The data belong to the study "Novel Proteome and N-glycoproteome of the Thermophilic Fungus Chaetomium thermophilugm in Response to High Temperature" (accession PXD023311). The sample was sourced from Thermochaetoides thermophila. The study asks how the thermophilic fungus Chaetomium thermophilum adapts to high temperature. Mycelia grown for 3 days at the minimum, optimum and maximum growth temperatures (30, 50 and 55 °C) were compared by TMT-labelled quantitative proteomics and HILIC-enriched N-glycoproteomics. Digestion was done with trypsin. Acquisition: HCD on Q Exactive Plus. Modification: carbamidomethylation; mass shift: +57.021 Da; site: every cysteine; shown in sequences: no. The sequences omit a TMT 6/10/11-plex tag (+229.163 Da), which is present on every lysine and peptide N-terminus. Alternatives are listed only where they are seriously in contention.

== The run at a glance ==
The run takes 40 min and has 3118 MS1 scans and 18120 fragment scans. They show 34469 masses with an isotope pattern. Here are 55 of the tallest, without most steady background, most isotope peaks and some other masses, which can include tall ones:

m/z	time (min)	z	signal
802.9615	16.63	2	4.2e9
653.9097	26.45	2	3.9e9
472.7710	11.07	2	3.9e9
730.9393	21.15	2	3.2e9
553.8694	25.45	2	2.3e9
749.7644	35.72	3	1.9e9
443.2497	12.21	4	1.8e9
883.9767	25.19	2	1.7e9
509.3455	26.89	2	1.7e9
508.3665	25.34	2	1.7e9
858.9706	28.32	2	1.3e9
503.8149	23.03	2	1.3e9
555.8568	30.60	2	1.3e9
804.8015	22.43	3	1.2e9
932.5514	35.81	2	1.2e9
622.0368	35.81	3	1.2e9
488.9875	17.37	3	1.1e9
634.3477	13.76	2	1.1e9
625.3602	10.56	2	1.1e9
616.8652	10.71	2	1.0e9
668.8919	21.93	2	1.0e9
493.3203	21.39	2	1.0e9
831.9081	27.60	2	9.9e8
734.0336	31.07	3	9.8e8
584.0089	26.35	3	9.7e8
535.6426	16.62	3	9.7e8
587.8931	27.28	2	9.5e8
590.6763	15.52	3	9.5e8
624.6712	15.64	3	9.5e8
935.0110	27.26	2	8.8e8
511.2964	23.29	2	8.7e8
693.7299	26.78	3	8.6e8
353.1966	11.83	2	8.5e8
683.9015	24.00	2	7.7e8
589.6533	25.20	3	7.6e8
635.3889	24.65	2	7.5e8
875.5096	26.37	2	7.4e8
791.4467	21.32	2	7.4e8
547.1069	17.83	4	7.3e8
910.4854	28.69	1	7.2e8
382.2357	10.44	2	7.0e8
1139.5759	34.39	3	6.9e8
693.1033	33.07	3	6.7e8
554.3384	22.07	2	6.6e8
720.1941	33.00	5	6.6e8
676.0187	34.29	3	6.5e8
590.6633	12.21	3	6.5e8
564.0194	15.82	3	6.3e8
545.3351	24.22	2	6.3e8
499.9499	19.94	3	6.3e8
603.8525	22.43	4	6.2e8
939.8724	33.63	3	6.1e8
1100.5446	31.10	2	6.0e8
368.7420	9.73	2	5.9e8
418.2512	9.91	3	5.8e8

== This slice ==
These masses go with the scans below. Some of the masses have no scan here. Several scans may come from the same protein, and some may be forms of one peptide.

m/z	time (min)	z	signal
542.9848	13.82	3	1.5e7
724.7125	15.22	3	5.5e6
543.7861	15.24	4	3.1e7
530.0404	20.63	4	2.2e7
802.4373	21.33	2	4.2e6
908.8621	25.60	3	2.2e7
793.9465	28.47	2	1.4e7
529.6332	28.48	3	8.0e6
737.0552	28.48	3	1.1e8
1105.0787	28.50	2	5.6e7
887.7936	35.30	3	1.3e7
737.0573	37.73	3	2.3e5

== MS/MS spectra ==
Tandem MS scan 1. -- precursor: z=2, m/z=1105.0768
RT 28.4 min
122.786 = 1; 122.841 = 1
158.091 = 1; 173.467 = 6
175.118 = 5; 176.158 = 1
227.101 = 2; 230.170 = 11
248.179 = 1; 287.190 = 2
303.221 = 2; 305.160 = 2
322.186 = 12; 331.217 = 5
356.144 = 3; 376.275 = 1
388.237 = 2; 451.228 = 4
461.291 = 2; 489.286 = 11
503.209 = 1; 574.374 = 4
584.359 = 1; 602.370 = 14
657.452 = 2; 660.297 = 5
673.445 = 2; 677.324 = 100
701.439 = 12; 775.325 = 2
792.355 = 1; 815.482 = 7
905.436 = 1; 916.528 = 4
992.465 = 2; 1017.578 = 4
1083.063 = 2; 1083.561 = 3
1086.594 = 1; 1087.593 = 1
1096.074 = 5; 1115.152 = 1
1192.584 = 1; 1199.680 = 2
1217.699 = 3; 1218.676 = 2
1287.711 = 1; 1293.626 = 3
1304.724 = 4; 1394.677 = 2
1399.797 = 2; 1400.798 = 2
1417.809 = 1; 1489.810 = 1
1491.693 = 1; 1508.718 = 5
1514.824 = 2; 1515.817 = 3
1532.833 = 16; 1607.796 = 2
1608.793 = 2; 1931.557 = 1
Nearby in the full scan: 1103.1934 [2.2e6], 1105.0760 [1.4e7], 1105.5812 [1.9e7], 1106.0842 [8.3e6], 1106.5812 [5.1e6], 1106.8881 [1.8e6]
Putative peptide: TGTLVNTTSLSIDPEEFR (prob. 99%)
Protein: Putative chaperone binding protein (CTHT_0043630, G0S8W2, Chaetomium thermophilum)
Identified fragments: y1 = 175.118 | y2 = 322.186 | y3 = 451.228 | y5 = 677.324 | y6 = 792.355 | y7 = 905.436 | y8 = 992.465 | y10 = 1192.584 | y11 = 1293.626 | y12 = 1394.677 | y13 = 1508.718 | y14 = 1607.796 | b1 = 331.217 | b2 = 388.237 | b3 = 489.286 | b4 = 602.370 | b5 = 701.439 | b6 = 815.482 | b7 = 916.528 | b8 = 1017.578 | b10 = 1217.699 | b11 = 1304.724 | b12 = 1417.809 | b13 = 1532.833 | y1-NH3 = 158.091 | y2-NH3 = 305.160 | y5-NH3 = 660.297 | y6-NH3 = 775.325 | y13-NH3 = 1491.693 | b4-H2O = 584.359 | b9-H2O = 1086.594 | b10-H2O = 1199.680 | b12-H2O = 1399.797 | b13-H2O = 1514.824 | b13-NH3 = 1515.817 | a1 = 303.221 | a3 = 461.291 | a4 = 574.374 | a5 = 673.445 | precursor-H2O^2+ = 1096.074 | internal-PE = 227.101 | internal-PEE = 356.144 | internal-PEEF = 503.209 | whole tag = 230.170 | b9-H2O isotope = 1087.593 | b12-H2O isotope = 1400.798 | y14 isotope = 1608.793

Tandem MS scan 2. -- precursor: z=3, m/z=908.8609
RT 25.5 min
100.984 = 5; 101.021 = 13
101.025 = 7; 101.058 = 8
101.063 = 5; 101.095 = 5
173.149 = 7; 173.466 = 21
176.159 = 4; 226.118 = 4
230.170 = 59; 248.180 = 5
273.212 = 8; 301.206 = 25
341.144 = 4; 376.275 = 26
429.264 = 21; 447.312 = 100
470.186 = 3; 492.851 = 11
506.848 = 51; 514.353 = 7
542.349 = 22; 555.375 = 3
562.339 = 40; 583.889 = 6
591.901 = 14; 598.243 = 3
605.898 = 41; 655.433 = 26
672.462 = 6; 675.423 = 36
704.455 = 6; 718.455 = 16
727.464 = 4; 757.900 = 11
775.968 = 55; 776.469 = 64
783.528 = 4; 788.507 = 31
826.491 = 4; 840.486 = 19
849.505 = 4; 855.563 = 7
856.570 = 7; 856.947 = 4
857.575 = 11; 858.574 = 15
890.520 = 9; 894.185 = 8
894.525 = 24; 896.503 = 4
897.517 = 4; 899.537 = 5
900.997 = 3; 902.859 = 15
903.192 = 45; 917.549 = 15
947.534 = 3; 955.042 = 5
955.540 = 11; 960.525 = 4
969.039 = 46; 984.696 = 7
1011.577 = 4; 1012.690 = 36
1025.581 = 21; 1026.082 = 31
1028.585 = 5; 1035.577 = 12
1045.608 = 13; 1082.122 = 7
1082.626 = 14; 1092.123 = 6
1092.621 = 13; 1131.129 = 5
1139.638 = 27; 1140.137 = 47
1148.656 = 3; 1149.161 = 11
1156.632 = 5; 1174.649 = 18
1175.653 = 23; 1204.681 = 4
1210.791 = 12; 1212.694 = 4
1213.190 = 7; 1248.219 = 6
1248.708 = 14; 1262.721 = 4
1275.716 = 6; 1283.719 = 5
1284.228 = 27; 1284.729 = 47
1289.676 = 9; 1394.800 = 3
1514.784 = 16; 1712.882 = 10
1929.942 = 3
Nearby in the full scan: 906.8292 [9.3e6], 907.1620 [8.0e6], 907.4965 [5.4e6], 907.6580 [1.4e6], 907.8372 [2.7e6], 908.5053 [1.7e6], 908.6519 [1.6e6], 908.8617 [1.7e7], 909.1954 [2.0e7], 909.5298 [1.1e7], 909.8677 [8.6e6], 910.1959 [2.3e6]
Putative peptide: AQLLKPTPQDEQELLDAK (prob. 99%)
Protein: Ribosomal protein/NADH dehydrogenase domain-containing protein (CTHT_0008640, G0S040, Chaetomium thermophilum)
Identified fragments: y1 = 376.275 | y2 = 447.312 | y3 = 562.339 | y4 = 675.423 | y5 = 788.507 | y6 = 917.549 | y7 = 1045.608 | y8 = 1174.649 | y9 = 1289.676 | y11 = 1514.784 | y11^2+ = 757.900 | y13 = 1712.882 | y13^2+ = 856.947 | y14^2+ = 1035.577 | y15^2+ = 1092.123 | y16^2+ = 1148.656 | y17^2+ = 1212.694 | b1 = 301.206 | b2 = 429.264 | b3 = 542.349 | b4 = 655.433 | b5 = 1012.690 | b5^2+ = 506.848 | b6^2+ = 555.375 | b7 = 1210.791 | b7^2+ = 605.898 | b9^2+ = 718.455 | b10^2+ = 775.968 | b11^2+ = 840.486 | b13^2+ = 969.039 | b14^2+ = 1025.581 | b15^2+ = 1082.122 | b16^2+ = 1139.638 | y6-H2O = 899.537 | y7-NH3 = 1028.585 | y8-H2O = 1156.632 | y16-NH3^2+ = 1140.137 | b13-NH3^2+ = 960.525 | b16-NH3^2+ = 1131.129 | a1 = 273.212 | a3 = 514.353 | a5 = 984.696 | precursor-H2O^3+ = 902.859 | precursor-NH3^3+ = 903.192 | internal-PQ = 226.118 | internal-PQD = 341.144 | internal-PQDE = 470.186 | internal-PQDEQ = 598.243 | whole tag = 230.170 | b10^2+ isotope = 776.469 | b14^2+ isotope = 1026.082 | b15^2+ isotope = 1082.626 | y15^2+ isotope = 1092.621 | y8 isotope = 1175.653 | y17^2+ isotope = 1213.190

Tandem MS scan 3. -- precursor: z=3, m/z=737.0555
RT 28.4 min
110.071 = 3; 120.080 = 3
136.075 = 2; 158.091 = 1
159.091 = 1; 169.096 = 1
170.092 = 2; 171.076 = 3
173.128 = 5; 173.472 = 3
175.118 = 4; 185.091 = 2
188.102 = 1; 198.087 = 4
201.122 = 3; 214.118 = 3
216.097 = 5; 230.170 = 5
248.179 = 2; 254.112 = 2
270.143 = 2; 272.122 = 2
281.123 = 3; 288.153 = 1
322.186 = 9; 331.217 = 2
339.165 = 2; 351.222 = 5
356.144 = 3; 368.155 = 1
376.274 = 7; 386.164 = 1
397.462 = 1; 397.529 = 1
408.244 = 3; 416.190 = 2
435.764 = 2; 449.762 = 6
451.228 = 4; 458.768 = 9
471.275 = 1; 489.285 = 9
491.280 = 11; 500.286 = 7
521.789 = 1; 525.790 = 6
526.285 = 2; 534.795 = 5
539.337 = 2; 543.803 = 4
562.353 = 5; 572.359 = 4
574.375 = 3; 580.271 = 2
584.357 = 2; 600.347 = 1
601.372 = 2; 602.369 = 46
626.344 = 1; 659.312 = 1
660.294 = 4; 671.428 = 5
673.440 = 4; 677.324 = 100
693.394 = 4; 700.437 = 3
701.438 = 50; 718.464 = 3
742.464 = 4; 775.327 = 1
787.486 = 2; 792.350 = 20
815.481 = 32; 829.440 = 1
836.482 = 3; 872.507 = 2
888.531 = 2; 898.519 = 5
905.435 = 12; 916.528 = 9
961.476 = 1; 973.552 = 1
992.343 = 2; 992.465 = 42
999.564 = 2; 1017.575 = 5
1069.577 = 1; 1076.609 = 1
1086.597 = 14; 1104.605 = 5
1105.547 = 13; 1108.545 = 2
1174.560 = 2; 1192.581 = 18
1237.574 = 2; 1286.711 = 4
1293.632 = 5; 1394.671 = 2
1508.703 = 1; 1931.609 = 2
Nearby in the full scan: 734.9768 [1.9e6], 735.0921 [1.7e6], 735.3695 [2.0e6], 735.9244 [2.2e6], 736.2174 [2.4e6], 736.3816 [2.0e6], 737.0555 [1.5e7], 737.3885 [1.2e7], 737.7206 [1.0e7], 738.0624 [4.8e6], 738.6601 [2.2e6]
The same neutral mass as scan 1, at another charge and at about the same time. Shared peaks include scan 1's y3, y5, y6, y7, y8, y10, y11 and y12.
Putative peptide: TGTLVNTTSLSIDPEEFR (prob. 99%)
Protein: Putative chaperone binding protein (CTHT_0043630, G0S8W2, Chaetomium thermophilum)
Identified fragments: y1 = 175.118 | y2 = 322.186 | y3 = 451.228 | y4 = 580.271 | y5 = 677.324 | y5^2+ = 339.165 | y6 = 792.350 | y7 = 905.435 | y8 = 992.465 | y9 = 1105.547 | y10 = 1192.581 | y11 = 1293.632 | y12 = 1394.671 | b1 = 331.217 | b3 = 489.285 | b4 = 602.369 | b5 = 701.438 | b6 = 815.481 | b7 = 916.528 | b8 = 1017.575 | b9 = 1104.605 | y1-NH3 = 158.091 | y5-H2O = 659.312 | y5-NH3 = 660.294 | y6-NH3 = 775.327 | y10-H2O = 1174.560 | b3-H2O = 471.275 | b4-H2O = 584.357 | b7-H2O = 898.519 | b8-H2O = 999.564 | b9-H2O = 1086.597 | b11-H2O = 1286.711 | a4 = 574.375 | a5 = 673.440 | a6 = 787.486 | a7 = 888.531 | a9 = 1076.609 | internal-SL-CO = 173.128 | internal-NT-CO = 188.102 | internal-NT-H2O = 198.087 | internal-SL = 201.122 | internal-VN = 214.118 | internal-NT = 216.097 | internal-SLS-H2O = 270.143 | internal-SLS = 288.153 | internal-PEE = 356.144 | imm(F) = 120.080 | whole tag = 230.170

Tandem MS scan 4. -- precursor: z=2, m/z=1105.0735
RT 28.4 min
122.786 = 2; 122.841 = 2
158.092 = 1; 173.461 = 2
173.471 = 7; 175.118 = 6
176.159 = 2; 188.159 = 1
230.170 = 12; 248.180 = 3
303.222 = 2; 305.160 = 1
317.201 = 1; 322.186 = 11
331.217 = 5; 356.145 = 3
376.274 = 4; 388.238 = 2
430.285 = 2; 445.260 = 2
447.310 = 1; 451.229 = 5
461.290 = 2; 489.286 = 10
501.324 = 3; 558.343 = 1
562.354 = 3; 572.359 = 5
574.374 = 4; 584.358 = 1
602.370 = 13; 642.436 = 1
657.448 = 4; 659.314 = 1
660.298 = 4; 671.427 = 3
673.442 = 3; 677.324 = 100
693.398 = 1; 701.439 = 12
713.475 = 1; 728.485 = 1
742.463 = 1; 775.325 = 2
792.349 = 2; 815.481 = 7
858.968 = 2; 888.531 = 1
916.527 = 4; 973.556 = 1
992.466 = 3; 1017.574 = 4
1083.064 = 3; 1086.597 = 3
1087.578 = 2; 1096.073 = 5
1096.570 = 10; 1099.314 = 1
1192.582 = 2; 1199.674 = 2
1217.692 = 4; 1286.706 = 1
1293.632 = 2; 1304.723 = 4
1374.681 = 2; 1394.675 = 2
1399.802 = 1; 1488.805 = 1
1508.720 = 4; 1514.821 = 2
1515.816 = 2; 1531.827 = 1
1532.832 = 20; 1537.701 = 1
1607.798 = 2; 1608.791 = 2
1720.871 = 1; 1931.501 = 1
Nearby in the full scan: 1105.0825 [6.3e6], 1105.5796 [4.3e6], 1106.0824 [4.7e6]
Same precursor as scan 1 and at about the same time. Shared peaks include that scan's y5, y6, y8, y10, y11, y12, y13 and y14.
Putative peptide: TGTLVNTTSLSIDPEEFR (prob. 99%)
Protein: Putative chaperone binding protein (CTHT_0043630, G0S8W2, Chaetomium thermophilum)
Identified fragments: y1 = 175.118 | y2 = 322.186 | y3 = 451.229 | y5 = 677.324 | y6 = 792.349 | y8 = 992.466 | y10 = 1192.582 | y11 = 1293.632 | y12 = 1394.675 | y13 = 1508.720 | y14 = 1607.798 | y15 = 1720.871 | b1 = 331.217 | b2 = 388.238 | b3 = 489.286 | b4 = 602.370 | b5 = 701.439 | b6 = 815.481 | b7 = 916.527 | b8 = 1017.574 | b10 = 1217.692 | b11 = 1304.723 | b13 = 1532.832 | y1-NH3 = 158.092 | y2-NH3 = 305.160 | y5-H2O = 659.314 | y5-NH3 = 660.298 | y6-NH3 = 775.325 | b4-H2O = 584.358 | b9-H2O = 1086.597 | b9-NH3 = 1087.578 | b10-H2O = 1199.674 | b11-H2O = 1286.706 | b12-H2O = 1399.802 | b13-H2O = 1514.821 | b13-NH3 = 1515.816 | a1 = 303.222 | a3 = 461.290 | a4 = 574.374 | a5 = 673.442 | a7 = 888.531 | precursor-H2O^2+ = 1096.073 | precursor-NH3^2+ = 1096.570 | internal-PEE = 356.145 | whole tag = 230.170 | y14 isotope = 1608.791

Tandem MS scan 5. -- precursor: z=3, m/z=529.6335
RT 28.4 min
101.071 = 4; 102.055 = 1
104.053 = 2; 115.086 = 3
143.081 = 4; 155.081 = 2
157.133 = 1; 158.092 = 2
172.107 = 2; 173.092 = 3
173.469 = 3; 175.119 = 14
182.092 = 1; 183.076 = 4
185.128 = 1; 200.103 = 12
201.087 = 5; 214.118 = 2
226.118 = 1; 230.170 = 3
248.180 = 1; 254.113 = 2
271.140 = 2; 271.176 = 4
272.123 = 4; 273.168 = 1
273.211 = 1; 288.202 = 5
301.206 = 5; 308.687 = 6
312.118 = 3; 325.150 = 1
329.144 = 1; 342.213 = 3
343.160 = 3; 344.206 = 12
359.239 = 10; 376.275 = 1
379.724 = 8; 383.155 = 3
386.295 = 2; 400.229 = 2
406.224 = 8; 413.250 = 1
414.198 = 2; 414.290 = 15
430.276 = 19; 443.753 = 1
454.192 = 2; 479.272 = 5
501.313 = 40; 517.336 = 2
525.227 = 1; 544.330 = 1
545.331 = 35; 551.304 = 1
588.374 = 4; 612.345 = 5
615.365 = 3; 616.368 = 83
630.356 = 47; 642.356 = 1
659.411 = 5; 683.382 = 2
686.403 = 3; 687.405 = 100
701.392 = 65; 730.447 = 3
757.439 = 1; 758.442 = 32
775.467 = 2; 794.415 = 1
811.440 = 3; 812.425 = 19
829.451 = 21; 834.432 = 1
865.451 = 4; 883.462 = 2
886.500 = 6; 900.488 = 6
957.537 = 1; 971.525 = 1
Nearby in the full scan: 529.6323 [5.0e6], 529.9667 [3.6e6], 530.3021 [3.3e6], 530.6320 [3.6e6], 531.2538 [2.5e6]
Putative peptide: ALMAAAQAEAAAIR (prob. 99%)
Protein: Ribosomal protein/NADH dehydrogenase domain-containing protein (CTHT_0008640, G0S040, Chaetomium thermophilum)
Identified fragments: y1 = 175.119 | y2 = 288.202 | y3 = 359.239 | y4 = 430.276 | y5 = 501.313 | y6 = 630.356 | y7 = 701.392 | y8 = 829.451 | y9 = 900.488 | y10 = 971.525 | b1 = 301.206 | b2 = 414.290 | b3 = 545.331 | b4 = 616.368 | b5 = 687.405 | b6 = 758.442 | b7 = 886.500 | b8 = 957.537 | y1-NH3 = 158.092 | y2-NH3 = 271.176 | y3-NH3 = 342.213 | y4-NH3 = 413.250 | y6-H2O = 612.345 | y7-H2O = 683.382 | y8-H2O = 811.440 | y8-NH3 = 812.425 | y8-H2O^2+ = 406.224 | y9-NH3 = 883.462 | a1 = 273.211 | a2 = 386.295 | a3 = 517.336 | a4 = 588.374 | a5 = 659.411 | a6 = 730.447 | internal-AA-CO = 115.086 | internal-AA = 143.081 | internal-AI-CO = 157.133 | internal-AQ-CO = 172.107 | internal-AE-CO = 173.092 | internal-AE-H2O = 183.076 | internal-AI = 185.128 | internal-AQ = 200.103 | internal-AE = 201.087 | internal-AAA = 214.118 | internal-AEA-H2O = 254.113 | internal-AAQ = 271.140 | internal-AEA = 272.123 | internal-QAE = 329.144 | internal-AEAA = 343.160 | imm(Q) = 101.071 | imm(E) = 102.055 | imm(M) = 104.053 | whole tag = 230.170

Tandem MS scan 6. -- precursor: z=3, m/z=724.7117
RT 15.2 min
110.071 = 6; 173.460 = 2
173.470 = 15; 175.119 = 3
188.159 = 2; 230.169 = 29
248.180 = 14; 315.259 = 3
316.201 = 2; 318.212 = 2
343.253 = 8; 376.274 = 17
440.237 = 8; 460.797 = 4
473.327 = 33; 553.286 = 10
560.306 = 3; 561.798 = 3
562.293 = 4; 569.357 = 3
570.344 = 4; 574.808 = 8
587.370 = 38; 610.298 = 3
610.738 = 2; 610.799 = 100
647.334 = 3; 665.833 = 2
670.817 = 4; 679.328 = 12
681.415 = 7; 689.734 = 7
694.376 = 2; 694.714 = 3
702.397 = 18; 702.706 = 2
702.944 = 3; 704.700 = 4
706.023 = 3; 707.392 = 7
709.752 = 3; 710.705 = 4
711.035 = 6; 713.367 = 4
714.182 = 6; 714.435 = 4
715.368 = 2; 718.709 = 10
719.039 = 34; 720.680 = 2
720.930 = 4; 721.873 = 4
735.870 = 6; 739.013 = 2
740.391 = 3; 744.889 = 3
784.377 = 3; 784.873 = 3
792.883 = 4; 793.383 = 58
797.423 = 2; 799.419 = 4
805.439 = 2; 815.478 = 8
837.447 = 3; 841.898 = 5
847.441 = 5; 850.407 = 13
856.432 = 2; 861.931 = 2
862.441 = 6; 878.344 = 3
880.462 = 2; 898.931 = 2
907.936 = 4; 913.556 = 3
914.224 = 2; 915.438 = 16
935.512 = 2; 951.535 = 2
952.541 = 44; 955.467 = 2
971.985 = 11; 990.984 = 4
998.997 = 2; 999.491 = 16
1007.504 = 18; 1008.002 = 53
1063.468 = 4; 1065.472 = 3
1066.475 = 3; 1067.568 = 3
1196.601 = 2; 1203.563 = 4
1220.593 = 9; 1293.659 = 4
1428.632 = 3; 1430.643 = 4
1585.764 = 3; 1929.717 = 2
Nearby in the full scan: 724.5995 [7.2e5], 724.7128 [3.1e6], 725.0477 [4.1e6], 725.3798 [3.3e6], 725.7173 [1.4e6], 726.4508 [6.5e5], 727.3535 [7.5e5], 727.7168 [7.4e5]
Putative peptide: LGCYRPEDHIDNPK (prob. 99%)
Protein: Uncharacterized protein (CTHT_0060540, G0SF23, Chaetomium thermophilum)
Identified fragments: y1 = 376.274 | y2 = 473.327 | y3 = 587.370 | y4 = 702.397 | y5 = 815.478 | y6 = 952.541 | y7 = 1067.568 | y8 = 1196.601 | y9 = 1293.659 | y9^2+ = 647.334 | y13^2+ = 915.438 | b1 = 343.253 | b3 = 560.306 | b5^2+ = 440.237 | b7^2+ = 553.286 | b8 = 1220.593 | b8^2+ = 610.799 | b9^2+ = 679.328 | b10^2+ = 735.870 | b11 = 1585.764 | b11^2+ = 793.383 | b12^2+ = 850.407 | b13^2+ = 898.931 | y3-H2O = 569.357 | y3-NH3 = 570.344 | y6-NH3 = 935.512 | b5-NH3 = 862.441 | b8-NH3 = 1203.563 | b9-NH3^2+ = 670.817 | b11-H2O^2+ = 784.377 | b11-NH3^2+ = 784.873 | b12-NH3^2+ = 841.898 | a1 = 315.259 | precursor-H2O^3+ = 718.709 | precursor-NH3^3+ = 719.039 | imm(H) = 110.071 | whole tag = 230.169

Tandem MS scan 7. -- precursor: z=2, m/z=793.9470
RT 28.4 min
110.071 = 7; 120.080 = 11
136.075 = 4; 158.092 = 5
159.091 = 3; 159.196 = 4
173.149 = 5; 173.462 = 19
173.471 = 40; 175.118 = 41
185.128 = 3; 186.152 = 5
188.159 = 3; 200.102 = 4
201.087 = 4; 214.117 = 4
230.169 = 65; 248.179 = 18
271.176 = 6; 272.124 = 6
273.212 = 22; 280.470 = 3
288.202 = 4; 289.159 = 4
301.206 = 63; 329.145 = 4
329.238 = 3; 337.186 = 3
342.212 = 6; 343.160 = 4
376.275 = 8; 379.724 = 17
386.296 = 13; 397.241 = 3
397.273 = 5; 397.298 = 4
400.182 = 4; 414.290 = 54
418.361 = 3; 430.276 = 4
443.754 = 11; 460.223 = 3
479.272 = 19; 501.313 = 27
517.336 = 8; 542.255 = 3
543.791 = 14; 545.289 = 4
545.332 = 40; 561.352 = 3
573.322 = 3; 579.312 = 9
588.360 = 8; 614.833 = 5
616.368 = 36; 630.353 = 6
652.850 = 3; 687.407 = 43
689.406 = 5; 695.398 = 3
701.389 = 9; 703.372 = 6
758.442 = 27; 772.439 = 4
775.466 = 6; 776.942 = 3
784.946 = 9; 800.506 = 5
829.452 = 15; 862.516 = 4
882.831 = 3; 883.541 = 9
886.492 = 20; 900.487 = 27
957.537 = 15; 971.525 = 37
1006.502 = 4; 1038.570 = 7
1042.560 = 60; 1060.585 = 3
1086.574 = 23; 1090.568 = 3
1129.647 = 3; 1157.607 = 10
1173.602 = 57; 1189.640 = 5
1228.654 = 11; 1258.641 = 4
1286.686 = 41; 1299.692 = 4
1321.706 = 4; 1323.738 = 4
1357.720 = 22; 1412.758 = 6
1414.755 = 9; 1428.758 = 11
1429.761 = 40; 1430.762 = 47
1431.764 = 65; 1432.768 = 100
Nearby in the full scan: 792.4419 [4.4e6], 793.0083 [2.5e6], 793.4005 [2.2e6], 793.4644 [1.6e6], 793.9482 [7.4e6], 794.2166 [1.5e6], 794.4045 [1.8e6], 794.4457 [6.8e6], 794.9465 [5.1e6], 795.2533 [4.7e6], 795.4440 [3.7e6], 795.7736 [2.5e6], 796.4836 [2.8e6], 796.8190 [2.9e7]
Same neutral mass as scan 5, at another charge and at about the same time. Shared peaks include scan 5's y2, y4, y5, y6, y7, y8, y9 and y10.
Putative peptide: ALMAAAQAEAAAIR (prob. 99%)
Protein: Ribosomal protein/NADH dehydrogenase domain-containing protein (CTHT_0008640, G0S040, Chaetomium thermophilum)
Identified fragments: y1 = 175.118 | y2 = 288.202 | y4 = 430.276 | y5 = 501.313 | y6 = 630.353 | y7 = 701.389 | y8 = 829.452 | y9 = 900.487 | y10 = 971.525 | y11 = 1042.560 | y12 = 1173.602 | y13 = 1286.686 | b1 = 301.206 | b2 = 414.290 | b3 = 545.332 | b4 = 616.368 | b5 = 687.407 | b6 = 758.442 | b7 = 886.492 | b8 = 957.537 | b9 = 1086.574 | b10 = 1157.607 | b11 = 1228.654 | b12 = 1299.692 | y1-NH3 = 158.092 | y2-NH3 = 271.176 | y3-NH3 = 342.212 | a1 = 273.212 | a2 = 386.296 | a3 = 517.336 | precursor-H2O^2+ = 784.946 | internal-AI = 185.128 | internal-AQ = 200.102 | internal-AE = 201.087 | internal-AAA = 214.117 | internal-AEA = 272.124 | internal-QAE = 329.145 | internal-AEAA = 343.160 | internal-AQAE = 400.182 | whole tag = 230.169

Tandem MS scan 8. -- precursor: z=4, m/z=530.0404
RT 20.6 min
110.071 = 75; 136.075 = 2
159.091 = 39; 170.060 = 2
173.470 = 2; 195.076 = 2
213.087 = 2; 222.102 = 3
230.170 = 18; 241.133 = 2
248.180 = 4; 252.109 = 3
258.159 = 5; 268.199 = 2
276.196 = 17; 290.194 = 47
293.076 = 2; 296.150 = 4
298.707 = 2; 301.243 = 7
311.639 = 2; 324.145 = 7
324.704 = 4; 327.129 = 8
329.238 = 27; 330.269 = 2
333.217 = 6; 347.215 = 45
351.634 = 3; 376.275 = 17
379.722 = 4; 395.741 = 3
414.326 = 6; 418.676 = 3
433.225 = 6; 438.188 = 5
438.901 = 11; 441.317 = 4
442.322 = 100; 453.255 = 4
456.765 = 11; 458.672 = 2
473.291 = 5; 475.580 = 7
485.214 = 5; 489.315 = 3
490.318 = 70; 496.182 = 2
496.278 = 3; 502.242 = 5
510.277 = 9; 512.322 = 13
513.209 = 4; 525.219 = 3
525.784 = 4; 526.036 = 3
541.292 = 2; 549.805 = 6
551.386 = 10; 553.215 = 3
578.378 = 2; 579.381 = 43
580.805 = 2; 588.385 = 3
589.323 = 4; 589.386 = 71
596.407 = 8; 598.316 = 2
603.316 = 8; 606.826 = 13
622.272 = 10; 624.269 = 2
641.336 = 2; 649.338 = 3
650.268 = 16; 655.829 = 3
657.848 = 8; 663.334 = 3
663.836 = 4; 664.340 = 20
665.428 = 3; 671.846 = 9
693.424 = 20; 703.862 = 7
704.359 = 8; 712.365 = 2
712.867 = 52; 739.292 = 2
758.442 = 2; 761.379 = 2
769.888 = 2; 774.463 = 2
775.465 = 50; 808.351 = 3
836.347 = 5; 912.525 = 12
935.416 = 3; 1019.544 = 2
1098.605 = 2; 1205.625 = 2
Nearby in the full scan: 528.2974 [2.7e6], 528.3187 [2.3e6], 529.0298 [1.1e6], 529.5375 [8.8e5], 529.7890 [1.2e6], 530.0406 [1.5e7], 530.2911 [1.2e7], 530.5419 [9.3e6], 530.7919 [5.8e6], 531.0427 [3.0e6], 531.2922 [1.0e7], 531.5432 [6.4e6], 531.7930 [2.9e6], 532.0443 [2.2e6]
Putative peptide: VLHNPN(+0.98)NWHWVNK (prob. 98%)
Protein: Putative chaperone binding protein (CTHT_0043630, G0S8W2, Chaetomium thermophilum)
Identified fragments: y1 = 376.275 | y2 = 490.318 | y3 = 589.386 | y4 = 775.465 | y5 = 912.525 | y5^2+ = 456.765 | y6 = 1098.605 | y6^2+ = 549.805 | y7^2+ = 606.826 | y8^2+ = 664.340 | y9^2+ = 712.867 | y9^3+ = 475.580 | y10^2+ = 769.888 | b1 = 329.238 | b2 = 442.322 | b3 = 579.381 | b3^2+ = 290.194 | b4 = 693.424 | b4^2+ = 347.215 | b5^2+ = 395.741 | b6^2+ = 453.255 | b7 = 1019.544 | b7^2+ = 510.277 | b8 = 1205.625 | b8^2+ = 603.316 | b9^2+ = 671.846 | y2-NH3 = 473.291 | y4-NH3 = 758.442 | y4-NH3^2+ = 379.722 | y6-NH3^2+ = 541.292 | y7-NH3^2+ = 598.316 | y8-NH3^2+ = 655.829 | y9-NH3^2+ = 704.359 | y10-NH3^2+ = 761.379 | b9-NH3^2+ = 663.334 | a1 = 301.243 | a2 = 414.326 | a3 = 551.386 | a4 = 665.428 | precursor-NH3^4+ = 525.784 | internal-PN(+0.98) = 213.087 | internal-HN = 252.109 | internal-WH-CO = 296.150 | internal-WH = 324.145 | internal-NPN(+0.98) = 327.129 | internal-NWH = 438.188 | internal-PN(+0.98)NW = 513.209 | internal-N(+0.98)NWH = 553.215 | internal-NWHW = 624.269 | internal-PN(+0.98)NWH = 650.268 | internal-PN(+0.98)NWHW = 836.347 | imm(H) = 110.071 | imm(W) = 159.091 | whole tag = 230.170 | precursor-NH3^4+ isotope = 526.036 | b9-NH3^2+ isotope = 663.836

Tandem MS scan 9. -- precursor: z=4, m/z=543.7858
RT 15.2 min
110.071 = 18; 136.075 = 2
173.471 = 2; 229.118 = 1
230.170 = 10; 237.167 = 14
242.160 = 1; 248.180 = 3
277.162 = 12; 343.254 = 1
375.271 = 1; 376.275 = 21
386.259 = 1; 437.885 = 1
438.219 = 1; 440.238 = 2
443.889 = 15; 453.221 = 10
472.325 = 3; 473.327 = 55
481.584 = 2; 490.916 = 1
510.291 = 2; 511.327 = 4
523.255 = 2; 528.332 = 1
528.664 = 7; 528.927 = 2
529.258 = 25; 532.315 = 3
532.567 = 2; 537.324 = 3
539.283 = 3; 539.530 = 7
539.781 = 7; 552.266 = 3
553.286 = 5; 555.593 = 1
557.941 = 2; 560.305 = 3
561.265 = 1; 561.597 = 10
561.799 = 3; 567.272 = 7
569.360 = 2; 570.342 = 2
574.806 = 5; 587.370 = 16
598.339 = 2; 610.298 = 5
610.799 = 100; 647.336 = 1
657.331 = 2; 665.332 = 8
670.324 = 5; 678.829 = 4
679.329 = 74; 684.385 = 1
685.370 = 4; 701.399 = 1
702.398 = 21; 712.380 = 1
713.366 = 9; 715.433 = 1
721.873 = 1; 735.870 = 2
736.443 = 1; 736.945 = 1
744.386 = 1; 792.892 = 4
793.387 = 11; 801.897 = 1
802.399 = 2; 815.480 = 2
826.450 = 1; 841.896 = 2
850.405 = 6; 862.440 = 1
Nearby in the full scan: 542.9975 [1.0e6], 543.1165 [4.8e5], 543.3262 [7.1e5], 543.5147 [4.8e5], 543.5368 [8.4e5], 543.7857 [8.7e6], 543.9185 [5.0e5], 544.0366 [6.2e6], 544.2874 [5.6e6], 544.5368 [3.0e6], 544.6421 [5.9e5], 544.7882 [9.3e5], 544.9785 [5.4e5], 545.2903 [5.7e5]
The same neutral mass as scan 6, in a different charge state and at about the same time. Recurring here: that scan's b11^2+, b12^2+, y1, y2, y3, y4, y5 and y9^2+.
Putative peptide: LGCYRPEDHIDNPK (prob. 99%)
Protein: Uncharacterized protein (CTHT_0060540, G0SF23, Chaetomium thermophilum)
Identified fragments: y1 = 376.275 | y2 = 473.327 | y2^2+ = 237.167 | y3 = 587.370 | y4 = 702.398 | y5 = 815.480 | y9^2+ = 647.336 | b1 = 343.254 | b3 = 560.305 | b5^2+ = 440.238 | b7^2+ = 553.286 | b8^2+ = 610.799 | b9^2+ = 679.329 | b9^3+ = 453.221 | b10^2+ = 735.870 | b10^3+ = 490.916 | b11^2+ = 793.387 | b11^3+ = 529.258 | b12^2+ = 850.405 | b12^3+ = 567.272 | y3-H2O = 569.360 | y3-NH3 = 570.342 | y4-H2O = 684.385 | y4-NH3 = 685.370 | b5-NH3 = 862.440 | b9-H2O^2+ = 670.324 | b12-NH3^2+ = 841.896 | a3 = 532.315 | precursor-H2O^4+ = 539.283 | precursor-NH3^4+ = 539.530 | internal-ID = 229.118 | imm(H) = 110.071 | imm(Y) = 136.075 | whole tag = 230.170 | precursor-NH3^4+ isotope = 539.781

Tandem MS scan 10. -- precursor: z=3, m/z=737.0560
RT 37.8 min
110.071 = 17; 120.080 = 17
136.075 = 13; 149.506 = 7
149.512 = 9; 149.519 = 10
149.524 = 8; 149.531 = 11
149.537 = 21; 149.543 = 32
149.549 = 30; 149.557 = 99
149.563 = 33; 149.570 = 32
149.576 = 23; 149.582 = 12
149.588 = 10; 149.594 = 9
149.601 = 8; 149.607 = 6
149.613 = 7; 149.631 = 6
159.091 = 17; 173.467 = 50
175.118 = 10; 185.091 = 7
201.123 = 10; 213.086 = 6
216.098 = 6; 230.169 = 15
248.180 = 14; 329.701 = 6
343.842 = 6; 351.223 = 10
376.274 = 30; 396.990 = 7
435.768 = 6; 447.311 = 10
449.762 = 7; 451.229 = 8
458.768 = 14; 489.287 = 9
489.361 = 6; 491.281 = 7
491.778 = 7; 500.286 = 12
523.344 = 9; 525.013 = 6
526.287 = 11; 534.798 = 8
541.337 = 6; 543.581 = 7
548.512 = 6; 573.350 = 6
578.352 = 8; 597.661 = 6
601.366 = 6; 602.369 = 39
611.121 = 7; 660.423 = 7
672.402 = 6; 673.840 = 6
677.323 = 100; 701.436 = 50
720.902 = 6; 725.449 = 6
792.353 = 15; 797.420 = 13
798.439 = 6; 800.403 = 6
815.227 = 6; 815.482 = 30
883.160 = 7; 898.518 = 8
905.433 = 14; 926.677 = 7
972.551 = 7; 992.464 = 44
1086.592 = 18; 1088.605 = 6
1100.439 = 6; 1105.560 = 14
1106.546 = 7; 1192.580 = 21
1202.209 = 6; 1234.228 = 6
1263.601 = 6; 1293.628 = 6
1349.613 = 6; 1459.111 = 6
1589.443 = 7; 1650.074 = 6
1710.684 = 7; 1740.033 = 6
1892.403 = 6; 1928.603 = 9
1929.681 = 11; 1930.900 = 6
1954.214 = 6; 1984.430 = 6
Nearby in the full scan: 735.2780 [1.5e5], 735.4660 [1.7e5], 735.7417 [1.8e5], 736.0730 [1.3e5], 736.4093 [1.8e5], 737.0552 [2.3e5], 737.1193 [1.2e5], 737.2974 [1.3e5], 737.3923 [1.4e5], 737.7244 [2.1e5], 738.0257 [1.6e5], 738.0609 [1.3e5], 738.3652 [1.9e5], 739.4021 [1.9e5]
The same precursor as scan 3, but 9 min later. Shared peaks include scan 3's y1, y3, y5, y6, y7, y8, y10 and y11.
Putative peptide: TGTLVNTTSLSIDPEEFR (prob. 99%)
Protein: Putative chaperone binding protein (CTHT_0043630, G0S8W2, Chaetomium thermophilum)
Identified fragments: y1 = 175.118 | y3 = 451.229 | y5 = 677.323 | y6 = 792.353 | y7 = 905.433 | y8 = 992.464 | y10 = 1192.580 | y11 = 1293.628 | b3 = 489.287 | b4 = 602.369 | b5 = 701.436 | b6 = 815.482 | b7-H2O = 898.518 | b9-H2O = 1086.592 | imm(F) = 120.080 | whole tag = 230.169

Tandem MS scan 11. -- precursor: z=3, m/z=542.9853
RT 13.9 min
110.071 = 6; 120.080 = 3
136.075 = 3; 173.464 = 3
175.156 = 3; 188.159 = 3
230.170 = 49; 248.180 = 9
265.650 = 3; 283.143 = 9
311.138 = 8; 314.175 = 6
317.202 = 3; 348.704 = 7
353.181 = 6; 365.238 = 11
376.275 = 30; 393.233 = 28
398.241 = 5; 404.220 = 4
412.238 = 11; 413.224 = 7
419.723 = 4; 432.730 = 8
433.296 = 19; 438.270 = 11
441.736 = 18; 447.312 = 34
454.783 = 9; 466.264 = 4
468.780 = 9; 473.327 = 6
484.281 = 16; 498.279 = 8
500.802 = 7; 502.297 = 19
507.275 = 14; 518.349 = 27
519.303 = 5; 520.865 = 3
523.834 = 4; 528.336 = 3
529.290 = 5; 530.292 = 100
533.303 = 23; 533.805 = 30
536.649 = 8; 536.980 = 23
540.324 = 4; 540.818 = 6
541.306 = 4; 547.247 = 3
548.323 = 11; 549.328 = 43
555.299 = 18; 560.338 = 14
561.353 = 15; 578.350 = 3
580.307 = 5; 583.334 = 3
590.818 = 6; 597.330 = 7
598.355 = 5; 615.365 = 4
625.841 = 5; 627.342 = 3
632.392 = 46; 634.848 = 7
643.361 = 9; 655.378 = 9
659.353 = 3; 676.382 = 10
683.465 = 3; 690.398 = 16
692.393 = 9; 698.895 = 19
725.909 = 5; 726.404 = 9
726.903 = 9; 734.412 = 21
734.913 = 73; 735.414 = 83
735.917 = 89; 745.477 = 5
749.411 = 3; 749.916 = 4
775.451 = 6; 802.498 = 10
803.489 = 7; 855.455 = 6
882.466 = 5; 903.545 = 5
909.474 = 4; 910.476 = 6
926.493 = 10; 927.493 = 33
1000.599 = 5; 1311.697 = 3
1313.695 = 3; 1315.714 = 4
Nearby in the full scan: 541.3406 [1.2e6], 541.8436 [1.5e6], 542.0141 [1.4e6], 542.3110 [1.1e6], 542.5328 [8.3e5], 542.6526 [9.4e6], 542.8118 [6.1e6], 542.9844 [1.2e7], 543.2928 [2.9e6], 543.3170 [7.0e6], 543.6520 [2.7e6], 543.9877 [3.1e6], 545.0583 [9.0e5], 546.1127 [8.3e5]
Putative peptide: YHPPTGINAAK (prob. 99%)
Protein: Putative chaperone binding protein (CTHT_0043630, G0S8W2, Chaetomium thermophilum)
Identified fragments: y1 = 376.275 | y2 = 447.312 | y3 = 518.349 | y4 = 632.392 | y5 = 745.477 | y6 = 802.498 | y7 = 903.545 | y8 = 1000.599 | y8^2+ = 500.802 | y9^2+ = 549.328 | y10^3+ = 412.238 | b1 = 393.233 | b2 = 530.292 | b2^2+ = 265.650 | b3 = 627.342 | b3^2+ = 314.175 | b5^2+ = 413.224 | b6 = 882.466 | b6^2+ = 441.736 | b7^2+ = 498.279 | b8^2+ = 555.299 | b9^2+ = 590.818 | y4-NH3 = 615.365 | y9-H2O^2+ = 540.324 | y9-NH3^2+ = 540.818 | b5-H2O^2+ = 404.220 | b6-H2O^2+ = 432.730 | a1 = 365.238 | a2 = 502.297 | precursor-H2O^3+ = 536.980 | internal-PPTG = 353.181 | internal-PPTGI = 466.264 | internal-PPTGIN = 580.307 | imm(H) = 110.071 | imm(Y) = 136.075 | whole tag = 230.170

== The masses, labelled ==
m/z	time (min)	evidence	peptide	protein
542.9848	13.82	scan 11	YHPPTGINAAK	Putative chaperone binding protein (G0S8W2)
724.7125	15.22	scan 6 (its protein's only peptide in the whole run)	LGCYRPEDHIDNPK	Uncharacterized protein (G0SF23) (rests on one peptide)
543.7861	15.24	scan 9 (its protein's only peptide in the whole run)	LGCYRPEDHIDNPK	Uncharacterized protein (G0SF23) (rests on one peptide)
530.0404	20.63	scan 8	VLHNPN(+0.98)NWHWVNK	Putative chaperone binding protein (G0S8W2)
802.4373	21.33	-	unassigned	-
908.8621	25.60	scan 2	AQLLKPTPQDEQELLDAK	Ribosomal protein/NADH dehydrogenase domain-containing protein (G0S040)
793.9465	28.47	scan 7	ALMAAAQAEAAAIR	Ribosomal protein/NADH dehydrogenase domain-containing protein (G0S040)
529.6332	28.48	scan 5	ALMAAAQAEAAAIR	Ribosomal protein/NADH dehydrogenase domain-containing protein (G0S040)
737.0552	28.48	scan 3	TGTLVNTTSLSIDPEEFR	Putative chaperone binding protein (G0S8W2)
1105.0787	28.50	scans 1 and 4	TGTLVNTTSLSIDPEEFR	Putative chaperone binding protein (G0S8W2)
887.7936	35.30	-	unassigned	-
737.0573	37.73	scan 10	TGTLVNTTSLSIDPEEFR	Putative chaperone binding protein (G0S8W2)

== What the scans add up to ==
- Scans 1, 3, 4, 8, 10 and 11: 3 peptides of Putative chaperone binding protein (CTHT_0043630, G0S8W2, Chaetomium thermophilum). These scans cover residues 2-14, 165-175 and 189-206 of its 654 residues.
- Scans 2, 5 and 7: 2 peptides of Ribosomal protein/NADH dehydrogenase domain-containing protein (CTHT_0008640, G0S040, Chaetomium thermophilum). These scans cover residues 142-159 and 184-197 of its 202 residues.